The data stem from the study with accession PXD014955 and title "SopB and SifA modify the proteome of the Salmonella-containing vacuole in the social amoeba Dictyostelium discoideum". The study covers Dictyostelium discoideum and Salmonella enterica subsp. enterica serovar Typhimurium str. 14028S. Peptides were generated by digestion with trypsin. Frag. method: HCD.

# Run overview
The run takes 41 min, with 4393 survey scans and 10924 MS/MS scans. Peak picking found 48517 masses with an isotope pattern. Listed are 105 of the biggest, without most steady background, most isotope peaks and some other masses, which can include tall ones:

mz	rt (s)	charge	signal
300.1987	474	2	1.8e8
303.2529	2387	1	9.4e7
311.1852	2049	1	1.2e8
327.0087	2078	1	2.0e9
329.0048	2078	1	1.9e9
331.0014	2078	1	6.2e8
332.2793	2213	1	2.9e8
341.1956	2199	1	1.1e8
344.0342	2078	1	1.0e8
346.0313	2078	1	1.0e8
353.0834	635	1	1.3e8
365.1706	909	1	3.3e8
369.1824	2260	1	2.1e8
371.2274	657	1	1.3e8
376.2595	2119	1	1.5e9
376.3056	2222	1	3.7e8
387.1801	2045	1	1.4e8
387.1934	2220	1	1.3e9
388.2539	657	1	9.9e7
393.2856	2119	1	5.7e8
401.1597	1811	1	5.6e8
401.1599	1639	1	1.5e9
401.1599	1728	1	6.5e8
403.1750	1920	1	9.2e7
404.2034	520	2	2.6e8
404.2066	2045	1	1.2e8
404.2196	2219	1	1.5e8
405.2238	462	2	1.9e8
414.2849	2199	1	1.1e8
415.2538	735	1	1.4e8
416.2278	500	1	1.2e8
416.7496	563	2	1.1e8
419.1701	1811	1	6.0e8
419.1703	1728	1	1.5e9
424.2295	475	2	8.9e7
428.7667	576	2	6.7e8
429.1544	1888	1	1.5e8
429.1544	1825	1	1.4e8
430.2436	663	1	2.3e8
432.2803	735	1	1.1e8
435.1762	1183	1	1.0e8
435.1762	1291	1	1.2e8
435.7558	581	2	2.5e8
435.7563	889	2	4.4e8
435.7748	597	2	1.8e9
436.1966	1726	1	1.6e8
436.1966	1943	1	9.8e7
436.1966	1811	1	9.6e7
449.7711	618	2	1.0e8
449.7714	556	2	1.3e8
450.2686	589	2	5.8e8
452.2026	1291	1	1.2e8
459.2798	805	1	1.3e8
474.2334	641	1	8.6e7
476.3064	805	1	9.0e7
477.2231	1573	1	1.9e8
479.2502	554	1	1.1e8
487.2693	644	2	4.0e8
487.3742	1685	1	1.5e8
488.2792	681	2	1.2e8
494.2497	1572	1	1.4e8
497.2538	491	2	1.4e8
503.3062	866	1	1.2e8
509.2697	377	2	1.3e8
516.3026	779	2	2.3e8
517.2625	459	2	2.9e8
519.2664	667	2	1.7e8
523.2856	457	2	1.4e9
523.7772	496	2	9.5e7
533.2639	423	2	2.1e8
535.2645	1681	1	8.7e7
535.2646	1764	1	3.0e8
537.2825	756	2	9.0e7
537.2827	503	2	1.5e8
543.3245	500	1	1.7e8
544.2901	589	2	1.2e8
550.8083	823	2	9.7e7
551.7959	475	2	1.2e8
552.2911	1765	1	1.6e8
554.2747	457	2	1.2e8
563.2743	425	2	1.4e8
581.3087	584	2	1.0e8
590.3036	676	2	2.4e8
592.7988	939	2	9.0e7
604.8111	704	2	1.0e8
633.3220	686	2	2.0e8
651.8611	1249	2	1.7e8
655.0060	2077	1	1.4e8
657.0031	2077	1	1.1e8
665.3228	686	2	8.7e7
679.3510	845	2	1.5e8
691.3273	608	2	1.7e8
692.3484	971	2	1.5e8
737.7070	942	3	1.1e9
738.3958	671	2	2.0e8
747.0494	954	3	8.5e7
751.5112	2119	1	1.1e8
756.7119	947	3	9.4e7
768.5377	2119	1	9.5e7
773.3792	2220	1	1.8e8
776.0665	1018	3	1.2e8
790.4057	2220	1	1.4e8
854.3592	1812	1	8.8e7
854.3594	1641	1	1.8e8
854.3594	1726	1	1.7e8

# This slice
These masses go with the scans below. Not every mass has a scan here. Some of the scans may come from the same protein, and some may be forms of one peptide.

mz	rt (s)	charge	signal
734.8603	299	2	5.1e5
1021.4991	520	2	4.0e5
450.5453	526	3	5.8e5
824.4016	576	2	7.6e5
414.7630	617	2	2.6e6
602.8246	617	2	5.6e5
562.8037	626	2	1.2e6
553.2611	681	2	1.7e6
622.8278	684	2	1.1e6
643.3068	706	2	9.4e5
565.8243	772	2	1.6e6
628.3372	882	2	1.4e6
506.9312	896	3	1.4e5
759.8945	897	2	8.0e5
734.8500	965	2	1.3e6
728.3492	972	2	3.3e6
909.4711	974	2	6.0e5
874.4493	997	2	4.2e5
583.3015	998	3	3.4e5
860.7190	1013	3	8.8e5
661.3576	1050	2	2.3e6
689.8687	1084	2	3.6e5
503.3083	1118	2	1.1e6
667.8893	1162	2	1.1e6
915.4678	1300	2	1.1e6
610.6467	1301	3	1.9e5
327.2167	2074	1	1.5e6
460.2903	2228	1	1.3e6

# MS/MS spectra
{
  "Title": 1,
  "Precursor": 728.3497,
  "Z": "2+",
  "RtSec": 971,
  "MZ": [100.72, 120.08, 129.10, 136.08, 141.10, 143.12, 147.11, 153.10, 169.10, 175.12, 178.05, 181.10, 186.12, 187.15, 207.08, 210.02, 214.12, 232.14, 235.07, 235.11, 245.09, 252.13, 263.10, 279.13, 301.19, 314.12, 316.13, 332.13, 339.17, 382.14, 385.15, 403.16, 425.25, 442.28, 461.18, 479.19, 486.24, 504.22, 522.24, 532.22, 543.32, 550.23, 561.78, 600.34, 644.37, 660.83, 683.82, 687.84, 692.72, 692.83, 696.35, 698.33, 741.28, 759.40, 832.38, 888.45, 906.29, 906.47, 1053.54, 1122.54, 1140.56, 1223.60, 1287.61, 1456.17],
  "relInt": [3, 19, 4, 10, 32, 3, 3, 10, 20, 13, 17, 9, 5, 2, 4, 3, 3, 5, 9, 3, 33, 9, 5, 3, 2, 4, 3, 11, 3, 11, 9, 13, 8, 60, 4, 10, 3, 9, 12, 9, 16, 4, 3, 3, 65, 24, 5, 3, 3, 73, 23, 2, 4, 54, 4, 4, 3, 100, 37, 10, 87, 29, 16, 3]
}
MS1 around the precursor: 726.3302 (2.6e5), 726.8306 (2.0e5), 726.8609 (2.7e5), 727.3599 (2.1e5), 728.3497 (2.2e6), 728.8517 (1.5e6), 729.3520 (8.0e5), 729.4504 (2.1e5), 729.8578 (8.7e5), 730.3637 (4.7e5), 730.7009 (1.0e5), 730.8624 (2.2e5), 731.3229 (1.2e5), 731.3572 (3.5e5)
Interpreted peaks:
175.12 → y1 +R
232.14 → y2 +G
442.28 → y4 +PL
543.32 → y5 +T
644.37 → y6 +T
759.40 → y7 +D
906.47 → y8 +F
1053.54 → y9 +F
1140.56 → y10 +S
1287.61 → y11 +M[Oxidation]
692.83 → y12++ +P
169.10 → b2 +AP
316.13 → b3 +M[Oxidation]
403.16 → b4 +S
550.23 → b5 +F
425.25 → y4-NH3
888.45 → y8-H2O
561.78 → y10-H2O++
1223.60 → y11-CH4SO
660.83 → y12-CH4SO++
683.82 → y12-H2O++
252.13 → b3-CH4SO
339.17 → b4-CH4SO
385.15 → b4-H2O
486.24 → b5-CH4SO
532.22 → b5-H2O
141.10 → a2
522.24 → a5
696.35 → precursor-CH4SO++
207.08 → internal M[Oxidation]S-CO
235.07 → internal M[Oxidation]S
235.11 → internal SF
245.09 → internal PM[Oxidation]
263.10 → internal FD
314.12 → internal PM[Oxidation]S-H2O
332.13 → internal PM[Oxidation]S
382.14 → internal M[Oxidation]SF
479.19 → internal PM[Oxidation]SF
120.08 → imm(F)
Candidate peptides:
1) APM[Oxidation]SFFDTTPLGR, 99%
Source protein: ABC transporter C family member 3 (abcC3, Q54JR2)

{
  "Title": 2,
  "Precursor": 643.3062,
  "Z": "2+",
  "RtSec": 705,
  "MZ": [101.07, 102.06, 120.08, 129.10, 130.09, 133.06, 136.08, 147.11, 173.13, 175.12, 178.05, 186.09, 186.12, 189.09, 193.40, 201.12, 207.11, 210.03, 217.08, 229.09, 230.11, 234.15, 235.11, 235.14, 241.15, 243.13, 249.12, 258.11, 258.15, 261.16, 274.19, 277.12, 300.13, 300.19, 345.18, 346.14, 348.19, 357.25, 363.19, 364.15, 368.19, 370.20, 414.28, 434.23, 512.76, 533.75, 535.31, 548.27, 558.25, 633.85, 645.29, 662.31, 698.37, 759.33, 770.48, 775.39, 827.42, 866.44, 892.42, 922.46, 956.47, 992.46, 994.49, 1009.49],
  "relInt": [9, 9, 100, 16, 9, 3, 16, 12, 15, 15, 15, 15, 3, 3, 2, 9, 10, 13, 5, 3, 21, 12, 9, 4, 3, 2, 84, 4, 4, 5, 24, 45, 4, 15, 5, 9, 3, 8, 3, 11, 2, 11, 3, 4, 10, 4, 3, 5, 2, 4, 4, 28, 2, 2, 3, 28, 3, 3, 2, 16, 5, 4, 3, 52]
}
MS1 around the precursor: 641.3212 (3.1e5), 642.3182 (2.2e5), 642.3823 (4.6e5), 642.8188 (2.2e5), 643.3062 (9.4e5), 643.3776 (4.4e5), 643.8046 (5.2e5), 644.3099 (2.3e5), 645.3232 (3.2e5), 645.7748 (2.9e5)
Interpreted peaks:
147.11 → y1 +K
234.15 → y2 +S
363.19 → y3 +E
434.23 → y4 +A
548.27 → y5 +N
662.31 → y6 +N
775.39 → y7 +I
922.46 → y8 +F
1009.49 → y9 +S
277.12 → b2 +FE
364.15 → b3 +S
129.10 → y1-H2O
130.09 → y1-NH3
345.18 → y3-H2O
645.29 → y6-NH3
992.46 → y9-NH3
346.14 → b3-H2O
249.12 → a2
189.09 → internal ES-CO
207.11 → internal SF-CO
217.08 → internal ES
229.09 → internal NN
235.11 → internal SF
300.13 → internal NNA
102.06 → imm(E)
120.08 → imm(F)
Candidate peptides:
1) FESFINNAESK, 99%
Source protein: Probable serine/threonine-protein kinase roco5 (roco5, Q1ZXD6)

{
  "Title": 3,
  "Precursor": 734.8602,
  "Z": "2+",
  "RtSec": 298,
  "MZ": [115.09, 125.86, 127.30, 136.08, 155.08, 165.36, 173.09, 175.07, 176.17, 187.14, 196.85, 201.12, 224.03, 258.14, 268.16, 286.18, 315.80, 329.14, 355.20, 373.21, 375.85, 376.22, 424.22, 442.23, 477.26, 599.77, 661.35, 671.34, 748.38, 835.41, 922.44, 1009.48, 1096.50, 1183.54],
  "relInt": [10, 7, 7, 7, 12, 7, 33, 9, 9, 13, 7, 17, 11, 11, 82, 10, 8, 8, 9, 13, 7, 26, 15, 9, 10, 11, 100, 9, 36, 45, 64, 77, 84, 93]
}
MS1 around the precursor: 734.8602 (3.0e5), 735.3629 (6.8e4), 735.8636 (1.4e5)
Interpreted peaks:
376.22 → y3 +TQK
477.26 → y4 +T
661.35 → y6 +PS
748.38 → y7 +S
835.41 → y8 +S
922.44 → y9 +S
1009.48 → y10 +S
1096.50 → y11 +S
1183.54 → y12 +S
173.09 → b2 +AT
286.18 → b3 +I
373.21 → b4 +S
258.14 → y2-NH3
155.08 → b2-H2O
268.16 → b3-H2O
355.20 → b4-H2O
442.23 → b5-H2O
175.07 → internal SS
201.12 → internal IS
Candidate peptides:
1) ATISSSSSSPSTTQK, 99%
Source protein: Probable serine/threonine-protein kinase roco5 (roco5, Q1ZXD6)

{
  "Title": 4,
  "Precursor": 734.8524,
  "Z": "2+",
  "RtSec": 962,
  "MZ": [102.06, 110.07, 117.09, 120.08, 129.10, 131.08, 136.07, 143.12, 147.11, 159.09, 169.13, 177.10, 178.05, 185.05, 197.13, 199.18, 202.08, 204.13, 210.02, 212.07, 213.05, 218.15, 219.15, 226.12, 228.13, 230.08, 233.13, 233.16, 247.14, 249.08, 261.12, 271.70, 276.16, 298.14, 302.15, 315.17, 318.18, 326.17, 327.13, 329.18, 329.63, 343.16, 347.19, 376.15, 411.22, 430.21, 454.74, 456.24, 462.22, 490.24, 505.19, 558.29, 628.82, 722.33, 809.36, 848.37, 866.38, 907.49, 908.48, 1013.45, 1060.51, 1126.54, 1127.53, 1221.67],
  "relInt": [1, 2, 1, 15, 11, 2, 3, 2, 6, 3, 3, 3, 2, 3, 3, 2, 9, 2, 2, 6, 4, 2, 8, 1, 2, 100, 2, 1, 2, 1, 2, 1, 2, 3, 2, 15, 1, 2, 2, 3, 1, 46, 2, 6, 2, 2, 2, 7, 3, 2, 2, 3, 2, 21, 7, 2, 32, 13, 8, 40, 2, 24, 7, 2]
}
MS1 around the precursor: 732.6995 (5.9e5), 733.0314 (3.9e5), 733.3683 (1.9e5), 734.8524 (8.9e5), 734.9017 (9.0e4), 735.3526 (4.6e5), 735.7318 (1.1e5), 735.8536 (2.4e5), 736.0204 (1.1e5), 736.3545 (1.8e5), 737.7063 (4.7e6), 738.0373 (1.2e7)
Interpreted peaks:
147.11 → y1 +K
218.15 → y2 +A
347.19 → y3 +E
462.22 → y4 +D
722.33 → y6 +PY
809.36 → y7 +S
866.38 → y8 +G
1013.45 → y9 +F
1126.54 → y10 +L
230.08 → b2 +DN
343.16 → b3 +I
456.24 → b4 +L
129.10 → y1-H2O
329.18 → y3-H2O
848.37 → y8-H2O
212.07 → b2-H2O
213.05 → b2-NH3
202.08 → a2
315.17 → a3
228.13 → internal NI
233.13 → internal PY-CO
261.12 → internal PY
318.18 → internal LFG
376.15 → internal PYD
505.19 → internal PYDE
102.06 → imm(E)
120.08 → imm(F)
136.07 → imm(Y)
Candidate peptides:
1) DNILFGSPYDEAK, 99%
Source protein: ABC transporter C family member 3 (abcC3, Q54JR2)

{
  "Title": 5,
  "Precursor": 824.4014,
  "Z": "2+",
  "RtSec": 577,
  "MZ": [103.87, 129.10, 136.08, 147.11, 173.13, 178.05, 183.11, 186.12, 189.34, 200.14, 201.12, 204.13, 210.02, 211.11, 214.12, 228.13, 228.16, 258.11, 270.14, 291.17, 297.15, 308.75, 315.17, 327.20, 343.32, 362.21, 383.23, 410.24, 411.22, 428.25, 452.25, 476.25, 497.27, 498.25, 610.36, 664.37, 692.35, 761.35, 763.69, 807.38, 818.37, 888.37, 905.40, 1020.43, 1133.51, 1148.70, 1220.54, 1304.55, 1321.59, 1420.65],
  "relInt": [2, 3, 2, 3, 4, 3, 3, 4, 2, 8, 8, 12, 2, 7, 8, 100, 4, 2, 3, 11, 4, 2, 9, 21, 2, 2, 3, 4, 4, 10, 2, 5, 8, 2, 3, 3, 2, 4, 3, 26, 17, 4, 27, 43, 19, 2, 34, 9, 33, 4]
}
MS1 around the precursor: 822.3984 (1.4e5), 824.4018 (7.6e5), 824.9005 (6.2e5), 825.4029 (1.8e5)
Interpreted peaks:
147.11 → y1 +K
204.13 → y2 +G
291.17 → y3 +S
362.21 → y4 +A
476.25 → y5 +N
761.35 → y8 +GNN
818.37 → y9 +G
905.40 → y10 +S
1020.43 → y11 +D
1133.51 → y12 +L
1220.54 → y13 +S
1321.59 → y14 +T
228.13 → b2 +IN
327.20 → b3 +V
428.25 → b4 +T
129.10 → y1-H2O
186.12 → y2-H2O
888.37 → y10-NH3
211.11 → b2-NH3
410.24 → b4-H2O
411.22 → b4-NH3
497.27 → b5-H2O
498.25 → b5-NH3
610.36 → b6-H2O
200.14 → a2
173.13 → internal VT-CO
183.11 → internal VT-H2O
201.12 → internal VT
214.12 → internal NV
297.15 → internal NVT-H2O
315.17 → internal NVT
Candidate peptides:
1) INVTSLDSGGNNNASGK, 99%
Source protein: Probable serine/threonine-protein kinase roco5 (roco5, Q1ZXD6)

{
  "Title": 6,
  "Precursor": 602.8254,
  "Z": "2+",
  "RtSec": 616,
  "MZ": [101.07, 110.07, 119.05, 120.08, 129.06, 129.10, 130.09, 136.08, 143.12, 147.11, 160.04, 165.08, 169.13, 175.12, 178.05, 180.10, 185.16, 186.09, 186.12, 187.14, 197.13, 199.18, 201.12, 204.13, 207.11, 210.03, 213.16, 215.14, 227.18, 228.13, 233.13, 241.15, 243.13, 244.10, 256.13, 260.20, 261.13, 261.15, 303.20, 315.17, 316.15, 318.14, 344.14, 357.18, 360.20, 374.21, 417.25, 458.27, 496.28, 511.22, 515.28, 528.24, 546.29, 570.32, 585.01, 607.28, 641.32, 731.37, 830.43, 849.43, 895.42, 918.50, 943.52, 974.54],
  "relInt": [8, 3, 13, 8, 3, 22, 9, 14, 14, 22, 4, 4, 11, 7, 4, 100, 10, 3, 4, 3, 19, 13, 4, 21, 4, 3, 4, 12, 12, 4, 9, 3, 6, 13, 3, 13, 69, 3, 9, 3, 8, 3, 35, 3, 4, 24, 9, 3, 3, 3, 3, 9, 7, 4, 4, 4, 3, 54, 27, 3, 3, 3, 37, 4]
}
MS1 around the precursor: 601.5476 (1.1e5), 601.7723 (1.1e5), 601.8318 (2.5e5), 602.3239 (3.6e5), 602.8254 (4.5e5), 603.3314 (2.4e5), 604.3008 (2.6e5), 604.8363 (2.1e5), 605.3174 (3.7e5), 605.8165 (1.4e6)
Interpreted peaks:
147.11 → y1 +K
204.13 → y2 +G
303.20 → y3 +V
417.25 → y4 +N
546.29 → y5 +E
731.37 → y7 +GQ
830.43 → y8 +V
943.52 → y9 +I
261.13 → b2 +LM[Oxidation]
374.21 → b3 +I
129.10 → y1-H2O
130.09 → y1-NH3
186.12 → y2-H2O
197.13 → b2-CH4SO
233.13 → a2
570.32 → precursor-CH4SO++
101.07 → imm(Q)
Candidate peptides:
1) LM[Oxidation]IVGQENVGK as its M+1 isotope, 60%
2) LM[Oxidation]LVGQENVGK as its M+1 isotope, 35%
These differ only by I and L, which have the same mass.
Source protein: Probable serine/threonine-protein kinase roco5 (roco5, Q1ZXD6) (or a close relative)

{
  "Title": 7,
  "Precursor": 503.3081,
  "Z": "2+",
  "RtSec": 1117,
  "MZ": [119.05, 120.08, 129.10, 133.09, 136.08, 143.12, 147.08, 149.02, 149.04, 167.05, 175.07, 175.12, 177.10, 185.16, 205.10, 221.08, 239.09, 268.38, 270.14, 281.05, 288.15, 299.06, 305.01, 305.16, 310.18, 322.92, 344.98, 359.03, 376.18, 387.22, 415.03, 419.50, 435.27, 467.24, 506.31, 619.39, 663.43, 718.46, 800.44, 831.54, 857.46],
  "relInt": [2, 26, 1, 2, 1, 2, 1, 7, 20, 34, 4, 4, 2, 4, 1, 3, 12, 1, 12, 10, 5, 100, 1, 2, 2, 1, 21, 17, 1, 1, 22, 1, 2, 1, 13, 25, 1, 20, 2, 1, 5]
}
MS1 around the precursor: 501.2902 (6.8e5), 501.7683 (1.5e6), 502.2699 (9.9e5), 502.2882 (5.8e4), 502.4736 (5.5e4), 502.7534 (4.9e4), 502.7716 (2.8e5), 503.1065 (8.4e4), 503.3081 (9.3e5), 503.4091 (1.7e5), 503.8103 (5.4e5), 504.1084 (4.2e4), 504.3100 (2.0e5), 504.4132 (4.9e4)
Interpreted peaks:
175.12 → y1 +R
435.27 → y3 +LF
506.31 → y4 +A
619.39 → y5 +L
718.46 → y6 +V
831.54 → y7 +I
175.07 → b2 +SS
288.15 → b3 +I
305.16 → y2-NH3
270.14 → b3-H2O
147.08 → a2
120.08 → imm(F)
Candidate peptides:
1) SSIVLALFR, 99%
Source protein: ABC transporter C family member 3 (abcC3, Q54JR2) (or a close relative)

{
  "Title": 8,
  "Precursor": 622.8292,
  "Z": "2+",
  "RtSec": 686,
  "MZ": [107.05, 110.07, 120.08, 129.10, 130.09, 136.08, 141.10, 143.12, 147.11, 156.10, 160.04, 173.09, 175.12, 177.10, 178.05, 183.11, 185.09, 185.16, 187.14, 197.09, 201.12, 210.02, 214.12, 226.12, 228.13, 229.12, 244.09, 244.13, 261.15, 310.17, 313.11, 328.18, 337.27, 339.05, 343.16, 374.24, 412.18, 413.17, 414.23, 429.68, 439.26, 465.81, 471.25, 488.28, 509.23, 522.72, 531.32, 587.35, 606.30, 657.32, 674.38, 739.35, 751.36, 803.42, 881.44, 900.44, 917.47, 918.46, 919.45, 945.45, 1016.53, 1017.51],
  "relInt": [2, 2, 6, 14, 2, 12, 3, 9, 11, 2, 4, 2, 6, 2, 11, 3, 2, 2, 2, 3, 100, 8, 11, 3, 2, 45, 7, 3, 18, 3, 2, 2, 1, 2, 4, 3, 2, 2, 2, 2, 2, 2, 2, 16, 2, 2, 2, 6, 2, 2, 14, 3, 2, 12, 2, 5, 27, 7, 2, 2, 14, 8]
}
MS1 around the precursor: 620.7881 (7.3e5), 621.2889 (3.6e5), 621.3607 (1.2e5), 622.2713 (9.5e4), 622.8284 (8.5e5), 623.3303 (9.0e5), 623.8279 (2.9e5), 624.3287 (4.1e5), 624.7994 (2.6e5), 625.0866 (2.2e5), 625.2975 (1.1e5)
Interpreted peaks:
147.11 → y1 +K
261.15 → y2 +N
374.24 → y3 +I
488.28 → y4 +N
587.35 → y5 +V
674.38 → y6 +S
803.42 → y7 +E
917.47 → y8 +N
1016.53 → y9 +V
229.12 → b2 +DI
129.10 → y1-H2O
130.09 → y1-NH3
244.13 → y2-NH3
471.25 → y4-NH3
900.44 → y8-NH3
310.17 → b3-H2O
201.12 → a2
214.12 → internal VN
228.13 → internal NI
244.09 → internal NE
343.16 → internal VNE
414.23 → internal SVNI
Candidate peptides:
1) DIVNESVNINK, 99%
Source protein: Probable serine/threonine-protein kinase roco5 (roco5, Q1ZXD6)

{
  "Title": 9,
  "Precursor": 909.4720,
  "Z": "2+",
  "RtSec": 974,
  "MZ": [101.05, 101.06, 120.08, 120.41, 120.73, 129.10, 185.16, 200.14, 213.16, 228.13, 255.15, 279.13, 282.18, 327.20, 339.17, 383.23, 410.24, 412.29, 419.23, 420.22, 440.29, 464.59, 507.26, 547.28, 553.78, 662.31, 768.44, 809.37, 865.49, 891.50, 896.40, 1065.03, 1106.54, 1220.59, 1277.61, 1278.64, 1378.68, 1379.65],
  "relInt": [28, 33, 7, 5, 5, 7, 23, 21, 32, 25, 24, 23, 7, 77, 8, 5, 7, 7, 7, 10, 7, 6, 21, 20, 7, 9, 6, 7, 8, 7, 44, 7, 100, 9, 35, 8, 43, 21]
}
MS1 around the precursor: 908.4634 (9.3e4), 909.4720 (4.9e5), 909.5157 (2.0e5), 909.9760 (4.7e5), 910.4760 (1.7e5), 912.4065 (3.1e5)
Interpreted peaks:
419.23 → y4
547.28 → y6 +GA
662.31 → y7 +D
809.37 → y8 +F
896.40 → y9 +S
1106.54 → y11 +PI
553.78 → y11++
1220.59 → y12 +N
1277.61 → y13 +G
1378.68 → y14 +T
213.16 → b2 +VL
327.20 → b3 +N
440.29 → b4 +I
129.10 → y1-H2O
200.14 → y2-H2O
185.16 → a2
412.29 → a4
228.13 → internal LN
120.08 → imm(F)
Candidate peptides:
1) VLNITGNPISFDGASNAK, 99%
Source protein: Probable serine/threonine-protein kinase roco5 (roco5, Q1ZXD6)

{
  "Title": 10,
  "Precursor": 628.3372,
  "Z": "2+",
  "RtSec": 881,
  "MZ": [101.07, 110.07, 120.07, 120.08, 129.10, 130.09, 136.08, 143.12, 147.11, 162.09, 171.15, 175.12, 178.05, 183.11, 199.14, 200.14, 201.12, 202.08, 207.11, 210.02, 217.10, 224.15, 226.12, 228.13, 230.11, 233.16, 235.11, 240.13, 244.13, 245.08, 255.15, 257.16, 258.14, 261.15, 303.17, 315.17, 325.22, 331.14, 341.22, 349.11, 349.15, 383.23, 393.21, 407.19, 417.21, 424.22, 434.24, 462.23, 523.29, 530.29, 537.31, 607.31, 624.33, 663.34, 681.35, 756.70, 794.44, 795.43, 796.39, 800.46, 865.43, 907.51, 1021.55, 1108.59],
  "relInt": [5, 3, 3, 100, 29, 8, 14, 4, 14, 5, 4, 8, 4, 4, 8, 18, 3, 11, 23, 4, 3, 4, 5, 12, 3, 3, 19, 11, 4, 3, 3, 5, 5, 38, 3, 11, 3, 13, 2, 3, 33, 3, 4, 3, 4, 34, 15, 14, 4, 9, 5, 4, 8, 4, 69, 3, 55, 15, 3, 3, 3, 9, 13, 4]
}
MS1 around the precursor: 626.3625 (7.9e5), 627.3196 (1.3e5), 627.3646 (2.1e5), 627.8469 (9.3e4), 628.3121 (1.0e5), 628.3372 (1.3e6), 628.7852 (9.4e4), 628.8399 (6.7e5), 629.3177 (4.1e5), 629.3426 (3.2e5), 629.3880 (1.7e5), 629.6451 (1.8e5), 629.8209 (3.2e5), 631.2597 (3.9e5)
Interpreted peaks:
147.11 → y1 +K
261.15 → y2 +N
424.22 → y3 +Y
523.29 → y4 +V
624.33 → y5 +T
681.35 → y6 +G
794.44 → y7 +L
907.51 → y8 +L
1021.55 → y9 +N
1108.59 → y10 +S
235.11 → b2 +FS
349.15 → b3 +N
462.23 → b4 +L
129.10 → y1-H2O
130.09 → y1-NH3
244.13 → y2-NH3
407.19 → y3-NH3
663.34 → y6-H2O
217.10 → b2-H2O
331.14 → b3-H2O
207.11 → a2
183.11 → internal TV-H2O
200.14 → internal NL-CO
201.12 → internal TV
202.08 → internal SN
228.13 → internal NL
240.13 → internal GTV-H2O
258.14 → internal GTV
315.17 → internal SNL
341.22 → internal NLL
120.08 → imm(F)
136.08 → imm(Y)
Candidate peptides:
1) FSNLLGTVYNK, 99%
Source protein: Periodic tryptophan protein 2 homolog (pwp2, Q54PE0)

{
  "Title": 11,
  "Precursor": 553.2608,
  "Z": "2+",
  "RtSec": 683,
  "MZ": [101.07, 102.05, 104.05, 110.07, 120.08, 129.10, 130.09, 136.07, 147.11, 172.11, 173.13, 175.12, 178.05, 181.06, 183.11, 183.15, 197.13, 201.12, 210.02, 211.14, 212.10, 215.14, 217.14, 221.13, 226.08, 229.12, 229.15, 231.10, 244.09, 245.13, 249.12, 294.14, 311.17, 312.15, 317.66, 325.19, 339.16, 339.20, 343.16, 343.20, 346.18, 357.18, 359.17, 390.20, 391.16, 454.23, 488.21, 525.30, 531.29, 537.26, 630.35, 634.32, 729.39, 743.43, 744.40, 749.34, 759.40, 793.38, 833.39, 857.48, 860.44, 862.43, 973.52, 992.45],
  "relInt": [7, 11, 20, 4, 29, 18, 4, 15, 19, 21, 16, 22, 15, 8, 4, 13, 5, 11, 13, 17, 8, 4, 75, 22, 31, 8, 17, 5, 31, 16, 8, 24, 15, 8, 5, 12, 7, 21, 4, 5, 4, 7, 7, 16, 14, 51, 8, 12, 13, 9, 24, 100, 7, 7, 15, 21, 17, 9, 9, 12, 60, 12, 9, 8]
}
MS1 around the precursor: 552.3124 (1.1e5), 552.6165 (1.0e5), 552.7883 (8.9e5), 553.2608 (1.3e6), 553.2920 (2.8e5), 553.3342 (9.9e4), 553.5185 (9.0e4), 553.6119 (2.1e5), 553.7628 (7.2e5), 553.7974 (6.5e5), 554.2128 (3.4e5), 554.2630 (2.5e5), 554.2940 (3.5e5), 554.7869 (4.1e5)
Interpreted peaks:
147.11 → y1 +K
390.20 → y3 +NE
537.26 → y4 +F
634.32 → y5 +P
317.66 → y5++
749.34 → y6 +D
862.43 → y7 +I
244.09 → b2 +EN
357.18 → b3 +I
129.10 → y1-H2O
130.09 → y1-NH3
226.08 → b2-H2O
339.16 → b3-H2O
102.05 → a1
343.16 → internal NID
359.17 → internal PFN
391.16 → internal FNE
488.21 → internal PFNE
120.08 → imm(F)
Candidate peptides:
1) ENIDPFNEK, 95%
Source protein: ABC transporter C family member 3 (abcC3, Q54JR2)

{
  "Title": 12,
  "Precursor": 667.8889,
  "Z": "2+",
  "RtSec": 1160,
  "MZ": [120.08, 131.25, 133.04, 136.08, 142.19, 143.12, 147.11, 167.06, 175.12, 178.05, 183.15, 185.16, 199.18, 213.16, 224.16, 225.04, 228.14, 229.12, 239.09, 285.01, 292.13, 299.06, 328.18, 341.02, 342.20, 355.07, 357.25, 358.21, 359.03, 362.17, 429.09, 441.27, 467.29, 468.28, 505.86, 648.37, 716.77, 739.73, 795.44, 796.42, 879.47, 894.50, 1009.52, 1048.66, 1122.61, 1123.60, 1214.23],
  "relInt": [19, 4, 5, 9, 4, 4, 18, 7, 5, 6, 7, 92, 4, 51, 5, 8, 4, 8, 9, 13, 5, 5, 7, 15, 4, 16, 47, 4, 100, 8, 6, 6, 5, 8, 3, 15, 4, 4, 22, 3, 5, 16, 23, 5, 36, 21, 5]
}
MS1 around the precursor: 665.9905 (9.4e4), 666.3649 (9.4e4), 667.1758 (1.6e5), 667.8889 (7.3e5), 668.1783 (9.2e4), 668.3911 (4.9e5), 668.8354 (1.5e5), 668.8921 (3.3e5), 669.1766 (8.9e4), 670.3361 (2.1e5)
Interpreted peaks:
147.11 → y1 +K
357.25 → y3 +PL
648.37 → y5 +YQ
795.44 → y6 +F
894.50 → y7 +V
1009.52 → y8 +D
1122.61 → y9 +L
213.16 → b2 +VI
441.27 → b4 +LD
467.29 → y4-H2O
468.28 → y4-NH3
185.16 → a2
229.12 → internal LD
292.13 → internal YQ
328.18 → internal LDV
342.20 → internal ILD
362.17 → internal DVF
120.08 → imm(F)
136.08 → imm(Y)
Candidate peptides:
1) VILDVFYQPLK, 99%
Source protein: Probable serine/threonine-protein kinase roco5 (roco5, Q1ZXD6)

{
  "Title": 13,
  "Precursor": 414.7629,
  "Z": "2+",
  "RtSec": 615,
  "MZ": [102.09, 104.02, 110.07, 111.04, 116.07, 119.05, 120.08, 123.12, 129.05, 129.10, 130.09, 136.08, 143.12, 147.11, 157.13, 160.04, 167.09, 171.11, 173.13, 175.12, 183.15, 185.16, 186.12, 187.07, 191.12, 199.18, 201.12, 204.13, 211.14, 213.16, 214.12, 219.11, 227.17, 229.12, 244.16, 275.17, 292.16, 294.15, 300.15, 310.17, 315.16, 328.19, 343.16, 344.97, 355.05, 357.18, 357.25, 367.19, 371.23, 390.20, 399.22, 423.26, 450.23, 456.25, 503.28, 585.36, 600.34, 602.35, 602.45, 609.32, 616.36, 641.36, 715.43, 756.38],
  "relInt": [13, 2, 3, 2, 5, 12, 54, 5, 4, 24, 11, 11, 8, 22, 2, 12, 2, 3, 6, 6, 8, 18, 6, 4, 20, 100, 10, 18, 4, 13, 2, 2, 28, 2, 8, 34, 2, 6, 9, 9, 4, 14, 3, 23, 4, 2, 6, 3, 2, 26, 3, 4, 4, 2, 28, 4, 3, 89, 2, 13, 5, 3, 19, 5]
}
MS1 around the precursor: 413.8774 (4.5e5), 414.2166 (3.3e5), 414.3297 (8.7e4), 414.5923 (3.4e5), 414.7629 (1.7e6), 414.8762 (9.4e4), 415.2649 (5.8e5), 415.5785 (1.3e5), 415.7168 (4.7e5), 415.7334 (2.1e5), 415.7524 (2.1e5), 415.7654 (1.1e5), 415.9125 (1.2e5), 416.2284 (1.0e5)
Interpreted peaks:
147.11 → y1 +K
204.13 → y2 +G
275.17 → y3 +A
390.20 → y4 +D
503.28 → y5 +L
602.35 → y6 +V
715.43 → y7 +I
227.17 → b2 +II
129.10 → y1-H2O
130.09 → y1-NH3
186.12 → y2-H2O
199.18 → a2
185.16 → internal IV-CO
187.07 → internal DA
201.12 → internal LD-CO
213.16 → internal IV
229.12 → internal LD
300.15 → internal LDA
328.19 → internal VLD
357.18 → internal LDAG
399.22 → internal VLDA
Candidate peptides:
1) IIVLDAGK, 99%
Source protein: ABC transporter C family member 3 (abcC3, Q54JR2)

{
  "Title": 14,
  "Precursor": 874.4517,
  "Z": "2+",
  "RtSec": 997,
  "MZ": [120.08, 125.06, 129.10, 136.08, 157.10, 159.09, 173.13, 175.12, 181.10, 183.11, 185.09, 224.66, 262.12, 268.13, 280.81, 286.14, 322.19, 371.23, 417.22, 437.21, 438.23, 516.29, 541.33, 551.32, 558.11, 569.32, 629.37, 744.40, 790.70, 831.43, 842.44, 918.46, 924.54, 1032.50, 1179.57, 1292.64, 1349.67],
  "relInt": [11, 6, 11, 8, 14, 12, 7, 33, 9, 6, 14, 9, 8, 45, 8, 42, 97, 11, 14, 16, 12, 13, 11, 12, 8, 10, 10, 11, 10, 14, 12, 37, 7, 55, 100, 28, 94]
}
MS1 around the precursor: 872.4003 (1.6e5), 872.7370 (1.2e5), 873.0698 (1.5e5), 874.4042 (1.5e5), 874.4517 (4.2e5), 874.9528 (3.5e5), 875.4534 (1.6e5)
Interpreted peaks:
175.12 → y1 +R
417.22 → y3 +QN
516.29 → y4 +V
629.37 → y5 +I
744.40 → y6 +D
831.43 → y7 +S
918.46 → y8 +S
1032.50 → y9 +N
1179.57 → y10 +F
1349.67 → y12 +GL
185.09 → b2 +SP
286.14 → b3 +T
569.32 → b6 +IGL
268.13 → b3-H2O
438.23 → b5-H2O
551.32 → b6-H2O
157.10 → a2
541.33 → a6
262.12 → internal FN
120.08 → imm(F)
Candidate peptides:
1) SPTIGLFNSSDIVQNR, 99%
Source protein: Probable serine/threonine-protein kinase roco5 (roco5, Q1ZXD6)

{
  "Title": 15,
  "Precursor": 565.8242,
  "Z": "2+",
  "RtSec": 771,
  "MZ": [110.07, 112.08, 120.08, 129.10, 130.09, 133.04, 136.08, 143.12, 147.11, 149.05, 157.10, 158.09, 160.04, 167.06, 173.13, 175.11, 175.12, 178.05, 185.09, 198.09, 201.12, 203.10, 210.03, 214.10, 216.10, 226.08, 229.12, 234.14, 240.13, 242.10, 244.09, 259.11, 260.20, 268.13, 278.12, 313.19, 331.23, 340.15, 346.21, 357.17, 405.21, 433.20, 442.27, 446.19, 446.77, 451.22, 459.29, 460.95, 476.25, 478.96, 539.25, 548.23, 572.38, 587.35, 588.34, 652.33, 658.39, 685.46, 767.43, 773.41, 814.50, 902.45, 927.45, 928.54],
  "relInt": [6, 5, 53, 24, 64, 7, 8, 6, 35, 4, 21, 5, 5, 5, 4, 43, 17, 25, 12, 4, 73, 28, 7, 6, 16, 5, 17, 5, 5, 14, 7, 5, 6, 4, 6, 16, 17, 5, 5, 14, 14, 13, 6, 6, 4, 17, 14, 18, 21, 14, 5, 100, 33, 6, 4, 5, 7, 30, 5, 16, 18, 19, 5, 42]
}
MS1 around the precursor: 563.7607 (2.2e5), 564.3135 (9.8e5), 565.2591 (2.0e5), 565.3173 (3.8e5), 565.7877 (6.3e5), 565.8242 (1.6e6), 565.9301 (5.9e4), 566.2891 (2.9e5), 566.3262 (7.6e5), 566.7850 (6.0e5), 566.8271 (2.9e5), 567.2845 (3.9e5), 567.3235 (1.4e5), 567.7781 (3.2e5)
Interpreted peaks:
147.11 → y1 +K
260.20 → y2 +I
331.23 → y3 +A
459.29 → y4 +Q
572.38 → y5 +L
685.46 → y6 +I
814.50 → y7 +E
928.54 → y8 +N
203.10 → b2 +TT
446.19 → b4 +NE
129.10 → y1-H2O
130.09 → y1-NH3
442.27 → y4-NH3
185.09 → b2-H2O
175.11 → a2
313.19 → internal LQA
357.17 → internal NEI
Candidate peptides:
1) TTNEILQAIK, 99%
Source protein: ABC transporter C family member 3 (abcC3, Q54JR2)

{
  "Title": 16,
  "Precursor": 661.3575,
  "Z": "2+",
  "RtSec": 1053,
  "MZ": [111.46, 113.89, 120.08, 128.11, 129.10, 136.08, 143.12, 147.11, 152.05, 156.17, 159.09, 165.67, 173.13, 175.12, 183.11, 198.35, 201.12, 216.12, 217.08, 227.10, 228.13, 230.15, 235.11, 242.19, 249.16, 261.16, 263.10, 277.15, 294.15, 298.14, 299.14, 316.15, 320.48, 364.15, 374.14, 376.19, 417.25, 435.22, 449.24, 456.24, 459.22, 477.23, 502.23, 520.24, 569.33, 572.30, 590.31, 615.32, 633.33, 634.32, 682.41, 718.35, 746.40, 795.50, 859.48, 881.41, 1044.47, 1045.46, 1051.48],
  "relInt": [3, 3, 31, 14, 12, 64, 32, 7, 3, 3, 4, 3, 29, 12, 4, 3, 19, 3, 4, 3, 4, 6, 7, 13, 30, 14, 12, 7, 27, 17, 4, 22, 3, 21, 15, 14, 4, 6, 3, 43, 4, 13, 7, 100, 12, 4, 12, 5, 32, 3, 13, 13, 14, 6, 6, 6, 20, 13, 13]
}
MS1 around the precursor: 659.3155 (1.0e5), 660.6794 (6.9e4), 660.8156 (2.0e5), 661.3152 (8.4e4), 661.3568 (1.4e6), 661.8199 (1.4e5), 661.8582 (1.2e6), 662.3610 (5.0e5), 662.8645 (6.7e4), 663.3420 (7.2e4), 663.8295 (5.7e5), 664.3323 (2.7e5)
Interpreted peaks:
147.11 → y1 +K
294.15 → y2 +M[Oxidation]
520.24 → y4 +PE
633.33 → y5 +L
746.40 → y6 +L
201.12 → b2 +VT
316.15 → b3 +D
129.10 → y1-H2O
230.15 → y2-CH4SO
456.24 → y4-CH4SO
502.23 → y4-H2O
569.33 → y5-CH4SO
615.32 → y5-H2O
682.41 → y6-CH4SO
795.50 → y7-CH4SO
183.11 → b2-H2O
298.14 → b3-H2O
173.13 → a2
364.15 → internal TDF
374.14 → internal PEM[Oxidation]
376.19 → internal DFL
477.23 → internal TDFL
120.08 → imm(F)
Candidate peptides:
1) VTDFLLLPEM[Oxidation]K, 99%
Source protein: ABC transporter C family member 3 (abcC3, Q54JR2) (or a close relative)
Likely interfering peptide: YLYYWDEIR/2 at m/z 660.82, with y1 175.12, b2 277.15, y3 417.25, y5 718.35, y6 881.41, y7 1044.47

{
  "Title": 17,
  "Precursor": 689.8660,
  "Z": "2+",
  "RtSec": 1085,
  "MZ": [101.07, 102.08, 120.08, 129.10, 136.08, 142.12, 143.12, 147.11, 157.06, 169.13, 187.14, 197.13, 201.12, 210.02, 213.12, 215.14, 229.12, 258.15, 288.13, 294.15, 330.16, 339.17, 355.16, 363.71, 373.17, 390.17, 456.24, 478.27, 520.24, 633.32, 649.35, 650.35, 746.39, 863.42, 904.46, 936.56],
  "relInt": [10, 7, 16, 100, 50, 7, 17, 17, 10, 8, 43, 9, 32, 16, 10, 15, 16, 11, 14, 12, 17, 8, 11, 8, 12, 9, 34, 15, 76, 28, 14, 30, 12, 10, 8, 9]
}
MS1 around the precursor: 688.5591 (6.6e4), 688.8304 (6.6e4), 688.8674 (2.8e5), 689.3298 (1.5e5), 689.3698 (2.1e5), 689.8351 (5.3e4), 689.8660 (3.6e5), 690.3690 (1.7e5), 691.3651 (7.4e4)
Interpreted peaks:
147.11 → y1 +K
294.15 → y2 +M[Oxidation]
258.15 → b2 +[Carbamidomethyl]-VT
373.17 → b3 +D
520.24 → b4 +F
633.32 → b5 +L
456.24 → y4-CH4SO
355.16 → b3-H2O
129.10 → a1
120.08 → imm(F)
Candidate peptides:
1) [Carbamidomethyl]-VTDFLLLPEM[Oxidation]K, 40%
2) VTD[Carbamidomethyl]FLLLPEM[Oxidation]K, 30%
3) something unlisted, 30%
The fragments leave the site open.
Source protein: ABC transporter C family member 3 (abcC3, Q54JR2) (or a close relative), if the peptide is right

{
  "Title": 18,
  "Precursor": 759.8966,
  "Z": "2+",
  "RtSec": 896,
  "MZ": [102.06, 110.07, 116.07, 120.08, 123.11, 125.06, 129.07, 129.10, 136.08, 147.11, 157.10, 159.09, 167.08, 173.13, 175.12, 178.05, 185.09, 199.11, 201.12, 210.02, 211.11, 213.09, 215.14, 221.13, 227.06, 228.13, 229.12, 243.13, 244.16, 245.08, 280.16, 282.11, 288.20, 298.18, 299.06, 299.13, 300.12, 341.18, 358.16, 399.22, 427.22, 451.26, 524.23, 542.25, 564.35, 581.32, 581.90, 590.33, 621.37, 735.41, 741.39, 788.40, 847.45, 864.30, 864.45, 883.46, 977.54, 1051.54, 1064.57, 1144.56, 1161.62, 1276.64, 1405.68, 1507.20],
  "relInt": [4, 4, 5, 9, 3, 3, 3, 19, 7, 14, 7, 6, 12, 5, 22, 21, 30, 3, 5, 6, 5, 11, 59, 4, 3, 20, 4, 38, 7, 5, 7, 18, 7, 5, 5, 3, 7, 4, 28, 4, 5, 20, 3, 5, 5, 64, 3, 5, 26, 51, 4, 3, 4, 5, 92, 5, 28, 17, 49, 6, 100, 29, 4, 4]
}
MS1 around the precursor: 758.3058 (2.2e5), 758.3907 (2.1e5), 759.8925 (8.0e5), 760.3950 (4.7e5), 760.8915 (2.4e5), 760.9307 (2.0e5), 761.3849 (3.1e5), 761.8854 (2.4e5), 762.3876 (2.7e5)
Interpreted peaks:
175.12 → y1 +R
288.20 → y2 +I
451.26 → y3 +Y
564.35 → y4 +I
621.37 → y5 +G
735.41 → y6 +N
864.45 → y7 +E
977.54 → y8 +I
1064.57 → y9 +S
1161.62 → y10 +P
581.32 → y10++
1276.64 → y11 +D
1405.68 → y12 +E
243.13 → b2 +IE
358.16 → b3 +D
542.25 → b5 +PS
524.23 → b5-H2O
215.14 → a2
157.10 → internal PS-CO
167.08 → internal PS-H2O
173.13 → internal SI-CO
185.09 → internal PS
201.12 → internal SI
213.09 → internal DP
227.06 → internal ED-H2O
245.08 → internal ED
280.16 → internal PSI-H2O
282.11 → internal DPS-H2O
298.18 → internal PSI
300.12 → internal DPS
427.22 → internal PSIE
102.06 → imm(E)
136.08 → imm(Y)
Candidate peptides:
1) IEDPSIENGIYIR, 99%
Source protein: ABC transporter C family member 3 (abcC3, Q54JR2)

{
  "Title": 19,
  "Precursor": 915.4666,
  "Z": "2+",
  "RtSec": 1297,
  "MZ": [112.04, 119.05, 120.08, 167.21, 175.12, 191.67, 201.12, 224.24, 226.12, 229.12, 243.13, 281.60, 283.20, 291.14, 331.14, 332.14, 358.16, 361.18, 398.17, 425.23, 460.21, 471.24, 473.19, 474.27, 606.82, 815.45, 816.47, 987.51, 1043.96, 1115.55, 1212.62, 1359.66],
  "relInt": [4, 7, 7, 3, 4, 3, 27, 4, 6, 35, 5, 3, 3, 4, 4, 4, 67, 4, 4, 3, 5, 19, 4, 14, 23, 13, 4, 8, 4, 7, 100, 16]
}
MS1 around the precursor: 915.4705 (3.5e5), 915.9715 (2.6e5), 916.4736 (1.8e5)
Interpreted peaks:
175.12 → y1 +R
361.18 → y3 +GE
474.27 → y4 +I
815.45 → y7 +LVE
987.51 → y9 +GD
1212.62 → y11 +PQ
606.82 → y11++
229.12 → b2 +DI
358.16 → b3 +E
471.24 → b4 +L
201.12 → a2
226.12 → internal PQ
243.13 → internal IE
120.08 → imm(F)
Candidate peptides:
1) DIELFPQGDLVEIGER, 99%
Source protein: ABC transporter C family member 3 (abcC3, Q54JR2)

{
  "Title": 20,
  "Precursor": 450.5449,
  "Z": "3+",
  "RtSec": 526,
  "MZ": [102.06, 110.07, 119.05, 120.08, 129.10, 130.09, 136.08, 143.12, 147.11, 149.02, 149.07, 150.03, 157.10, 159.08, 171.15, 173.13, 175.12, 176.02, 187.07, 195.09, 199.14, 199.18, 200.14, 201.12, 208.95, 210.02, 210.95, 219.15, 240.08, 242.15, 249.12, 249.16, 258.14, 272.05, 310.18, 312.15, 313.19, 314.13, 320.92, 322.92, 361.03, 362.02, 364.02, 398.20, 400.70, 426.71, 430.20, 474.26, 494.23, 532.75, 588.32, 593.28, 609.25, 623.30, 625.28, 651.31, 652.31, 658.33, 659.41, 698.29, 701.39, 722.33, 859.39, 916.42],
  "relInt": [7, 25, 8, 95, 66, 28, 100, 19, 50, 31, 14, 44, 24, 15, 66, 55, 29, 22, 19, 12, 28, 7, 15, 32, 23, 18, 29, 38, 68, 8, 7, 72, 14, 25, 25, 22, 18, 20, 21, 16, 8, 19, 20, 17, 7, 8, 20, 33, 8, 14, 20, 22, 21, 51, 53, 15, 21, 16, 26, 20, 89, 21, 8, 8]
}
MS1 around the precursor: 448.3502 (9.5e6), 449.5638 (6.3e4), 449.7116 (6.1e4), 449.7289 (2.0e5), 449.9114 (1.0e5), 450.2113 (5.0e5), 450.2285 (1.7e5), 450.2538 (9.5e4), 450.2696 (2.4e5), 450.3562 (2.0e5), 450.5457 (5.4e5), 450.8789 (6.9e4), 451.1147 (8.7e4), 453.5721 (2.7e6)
Interpreted peaks:
147.11 → y1 +K
494.23 → y4 +AM[Oxidation]E
609.25 → y5 +D
722.33 → y6 +L
859.39 → y7 +H
430.20 → y7++
916.42 → y8 +G
625.28 → y11++ +GEF
157.10 → b2 +VG
130.09 → y1-NH3
398.20 → y7-CH4SO++
593.28 → y11-CH4SO++
129.10 → a2
258.14 → a3
102.06 → imm(E)
110.07 → imm(H)
120.08 → imm(F)
Candidate peptides:
1) VGEFGHLDAM[Oxidation]EK as its M+1 isotope, 99%
Source protein: Periodic tryptophan protein 2 homolog (pwp2, Q54PE0)

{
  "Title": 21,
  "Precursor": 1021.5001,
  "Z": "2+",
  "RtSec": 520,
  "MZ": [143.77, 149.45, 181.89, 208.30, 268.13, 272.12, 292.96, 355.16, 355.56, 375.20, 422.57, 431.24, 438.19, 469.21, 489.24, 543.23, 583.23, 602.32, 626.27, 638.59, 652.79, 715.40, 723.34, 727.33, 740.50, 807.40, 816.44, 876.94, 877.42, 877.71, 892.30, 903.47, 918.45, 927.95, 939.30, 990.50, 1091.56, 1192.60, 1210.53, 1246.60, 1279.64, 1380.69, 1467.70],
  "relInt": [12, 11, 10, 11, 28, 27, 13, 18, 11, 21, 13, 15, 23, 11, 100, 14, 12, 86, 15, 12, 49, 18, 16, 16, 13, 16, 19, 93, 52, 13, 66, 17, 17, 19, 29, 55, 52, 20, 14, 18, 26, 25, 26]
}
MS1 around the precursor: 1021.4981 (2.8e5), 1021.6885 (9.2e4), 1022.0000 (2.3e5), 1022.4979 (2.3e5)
Interpreted peaks:
375.20 → y3 +NNK
489.24 → y4 +N
602.32 → y5 +I
715.40 → y6 +I
816.44 → y7 +T
903.47 → y8 +S
990.50 → y9 +S
1091.56 → y10 +T
1192.60 → y11 +T
1279.64 → y12 +S
1380.69 → y13 +T
1467.70 → y14 +S
876.94 → y17++ +PST
918.45 → y18-H2O++
272.12 → b3-H2O
Candidate peptides:
1) STTPSTSTSTTSSTIINNNK, 99%
Source protein: Probable serine/threonine-protein kinase roco5 (roco5, Q1ZXD6)

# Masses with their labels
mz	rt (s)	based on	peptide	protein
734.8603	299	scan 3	ATISSSSSSPSTTQK	roco5
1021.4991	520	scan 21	STTPSTSTSTTSSTIINNNK	roco5
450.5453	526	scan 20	VGEFGHLDAM[Oxidation]EK as its M+1 isotope	pwp2
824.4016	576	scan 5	INVTSLDSGGNNNASGK	roco5
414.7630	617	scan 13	IIVLDAGK	abcC3
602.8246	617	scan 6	LM[Oxidation]IVGQENVGK as its M+1 isotope (I or L uncertain)	roco5 (or a close relative)
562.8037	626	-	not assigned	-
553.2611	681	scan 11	ENIDPFNEK	abcC3
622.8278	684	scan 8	DIVNESVNINK	roco5
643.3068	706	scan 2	FESFINNAESK	roco5
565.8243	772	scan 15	TTNEILQAIK	abcC3
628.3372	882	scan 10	FSNLLGTVYNK	pwp2
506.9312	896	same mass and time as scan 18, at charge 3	IEDPSIENGIYIR	abcC3
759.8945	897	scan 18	IEDPSIENGIYIR	abcC3
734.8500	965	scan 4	DNILFGSPYDEAK	abcC3
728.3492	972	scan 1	APM[Oxidation]SFFDTTPLGR	abcC3
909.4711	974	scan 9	VLNITGNPISFDGASNAK	roco5
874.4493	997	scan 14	SPTIGLFNSSDIVQNR	roco5
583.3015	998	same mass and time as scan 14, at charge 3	SPTIGLFNSSDIVQNR	roco5
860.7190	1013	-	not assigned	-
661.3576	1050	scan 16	VTDFLLLPEM[Oxidation]K	abcC3 (or a close relative)
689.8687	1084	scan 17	[Carbamidomethyl]-VTDFLLLPEM[Oxidation]K (only a guess)	abcC3 (or a close relative), if the peptide is right
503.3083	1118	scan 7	SSIVLALFR	abcC3 (or a close relative)
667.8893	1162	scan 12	VILDVFYQPLK	roco5
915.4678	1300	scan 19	DIELFPQGDLVEIGER	abcC3
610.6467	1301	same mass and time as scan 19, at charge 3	DIELFPQGDLVEIGER	abcC3
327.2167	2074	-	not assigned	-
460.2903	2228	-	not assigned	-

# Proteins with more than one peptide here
- Scans 1, 4, 7, 11, 13, 15, 16, 18 and 19: 9 peptides of ABC transporter C family member 3 (abcC3, Q54JR2). These scans cover residues 303-312, 413-423, 428-440, 520-532, 545-560, 828-840, 1103-1111, 1155-1163 and 1266-1273 of its 1412 residues. 2 of the peptides could also come from a close relative. Scan 17 may belong here too.
- Scans 2, 3, 5, 6, 8, 9, 12, 14 and 21: 9 peptides of Probable serine/threonine-protein kinase roco5 (roco5, Q1ZXD6). These scans cover residues 176-192, 248-258, 342-352, 504-514, 524-539, 934-953, 1202-1219, 1253-1263 and 1607-1621 of its 2800 residues. 1 of the peptides could also come from a close relative.
- Scans 10 and 20: 2 peptides of Periodic tryptophan protein 2 homolog (pwp2, Q54PE0). These scans cover residues 7-17 and 650-661 of its 922 residues.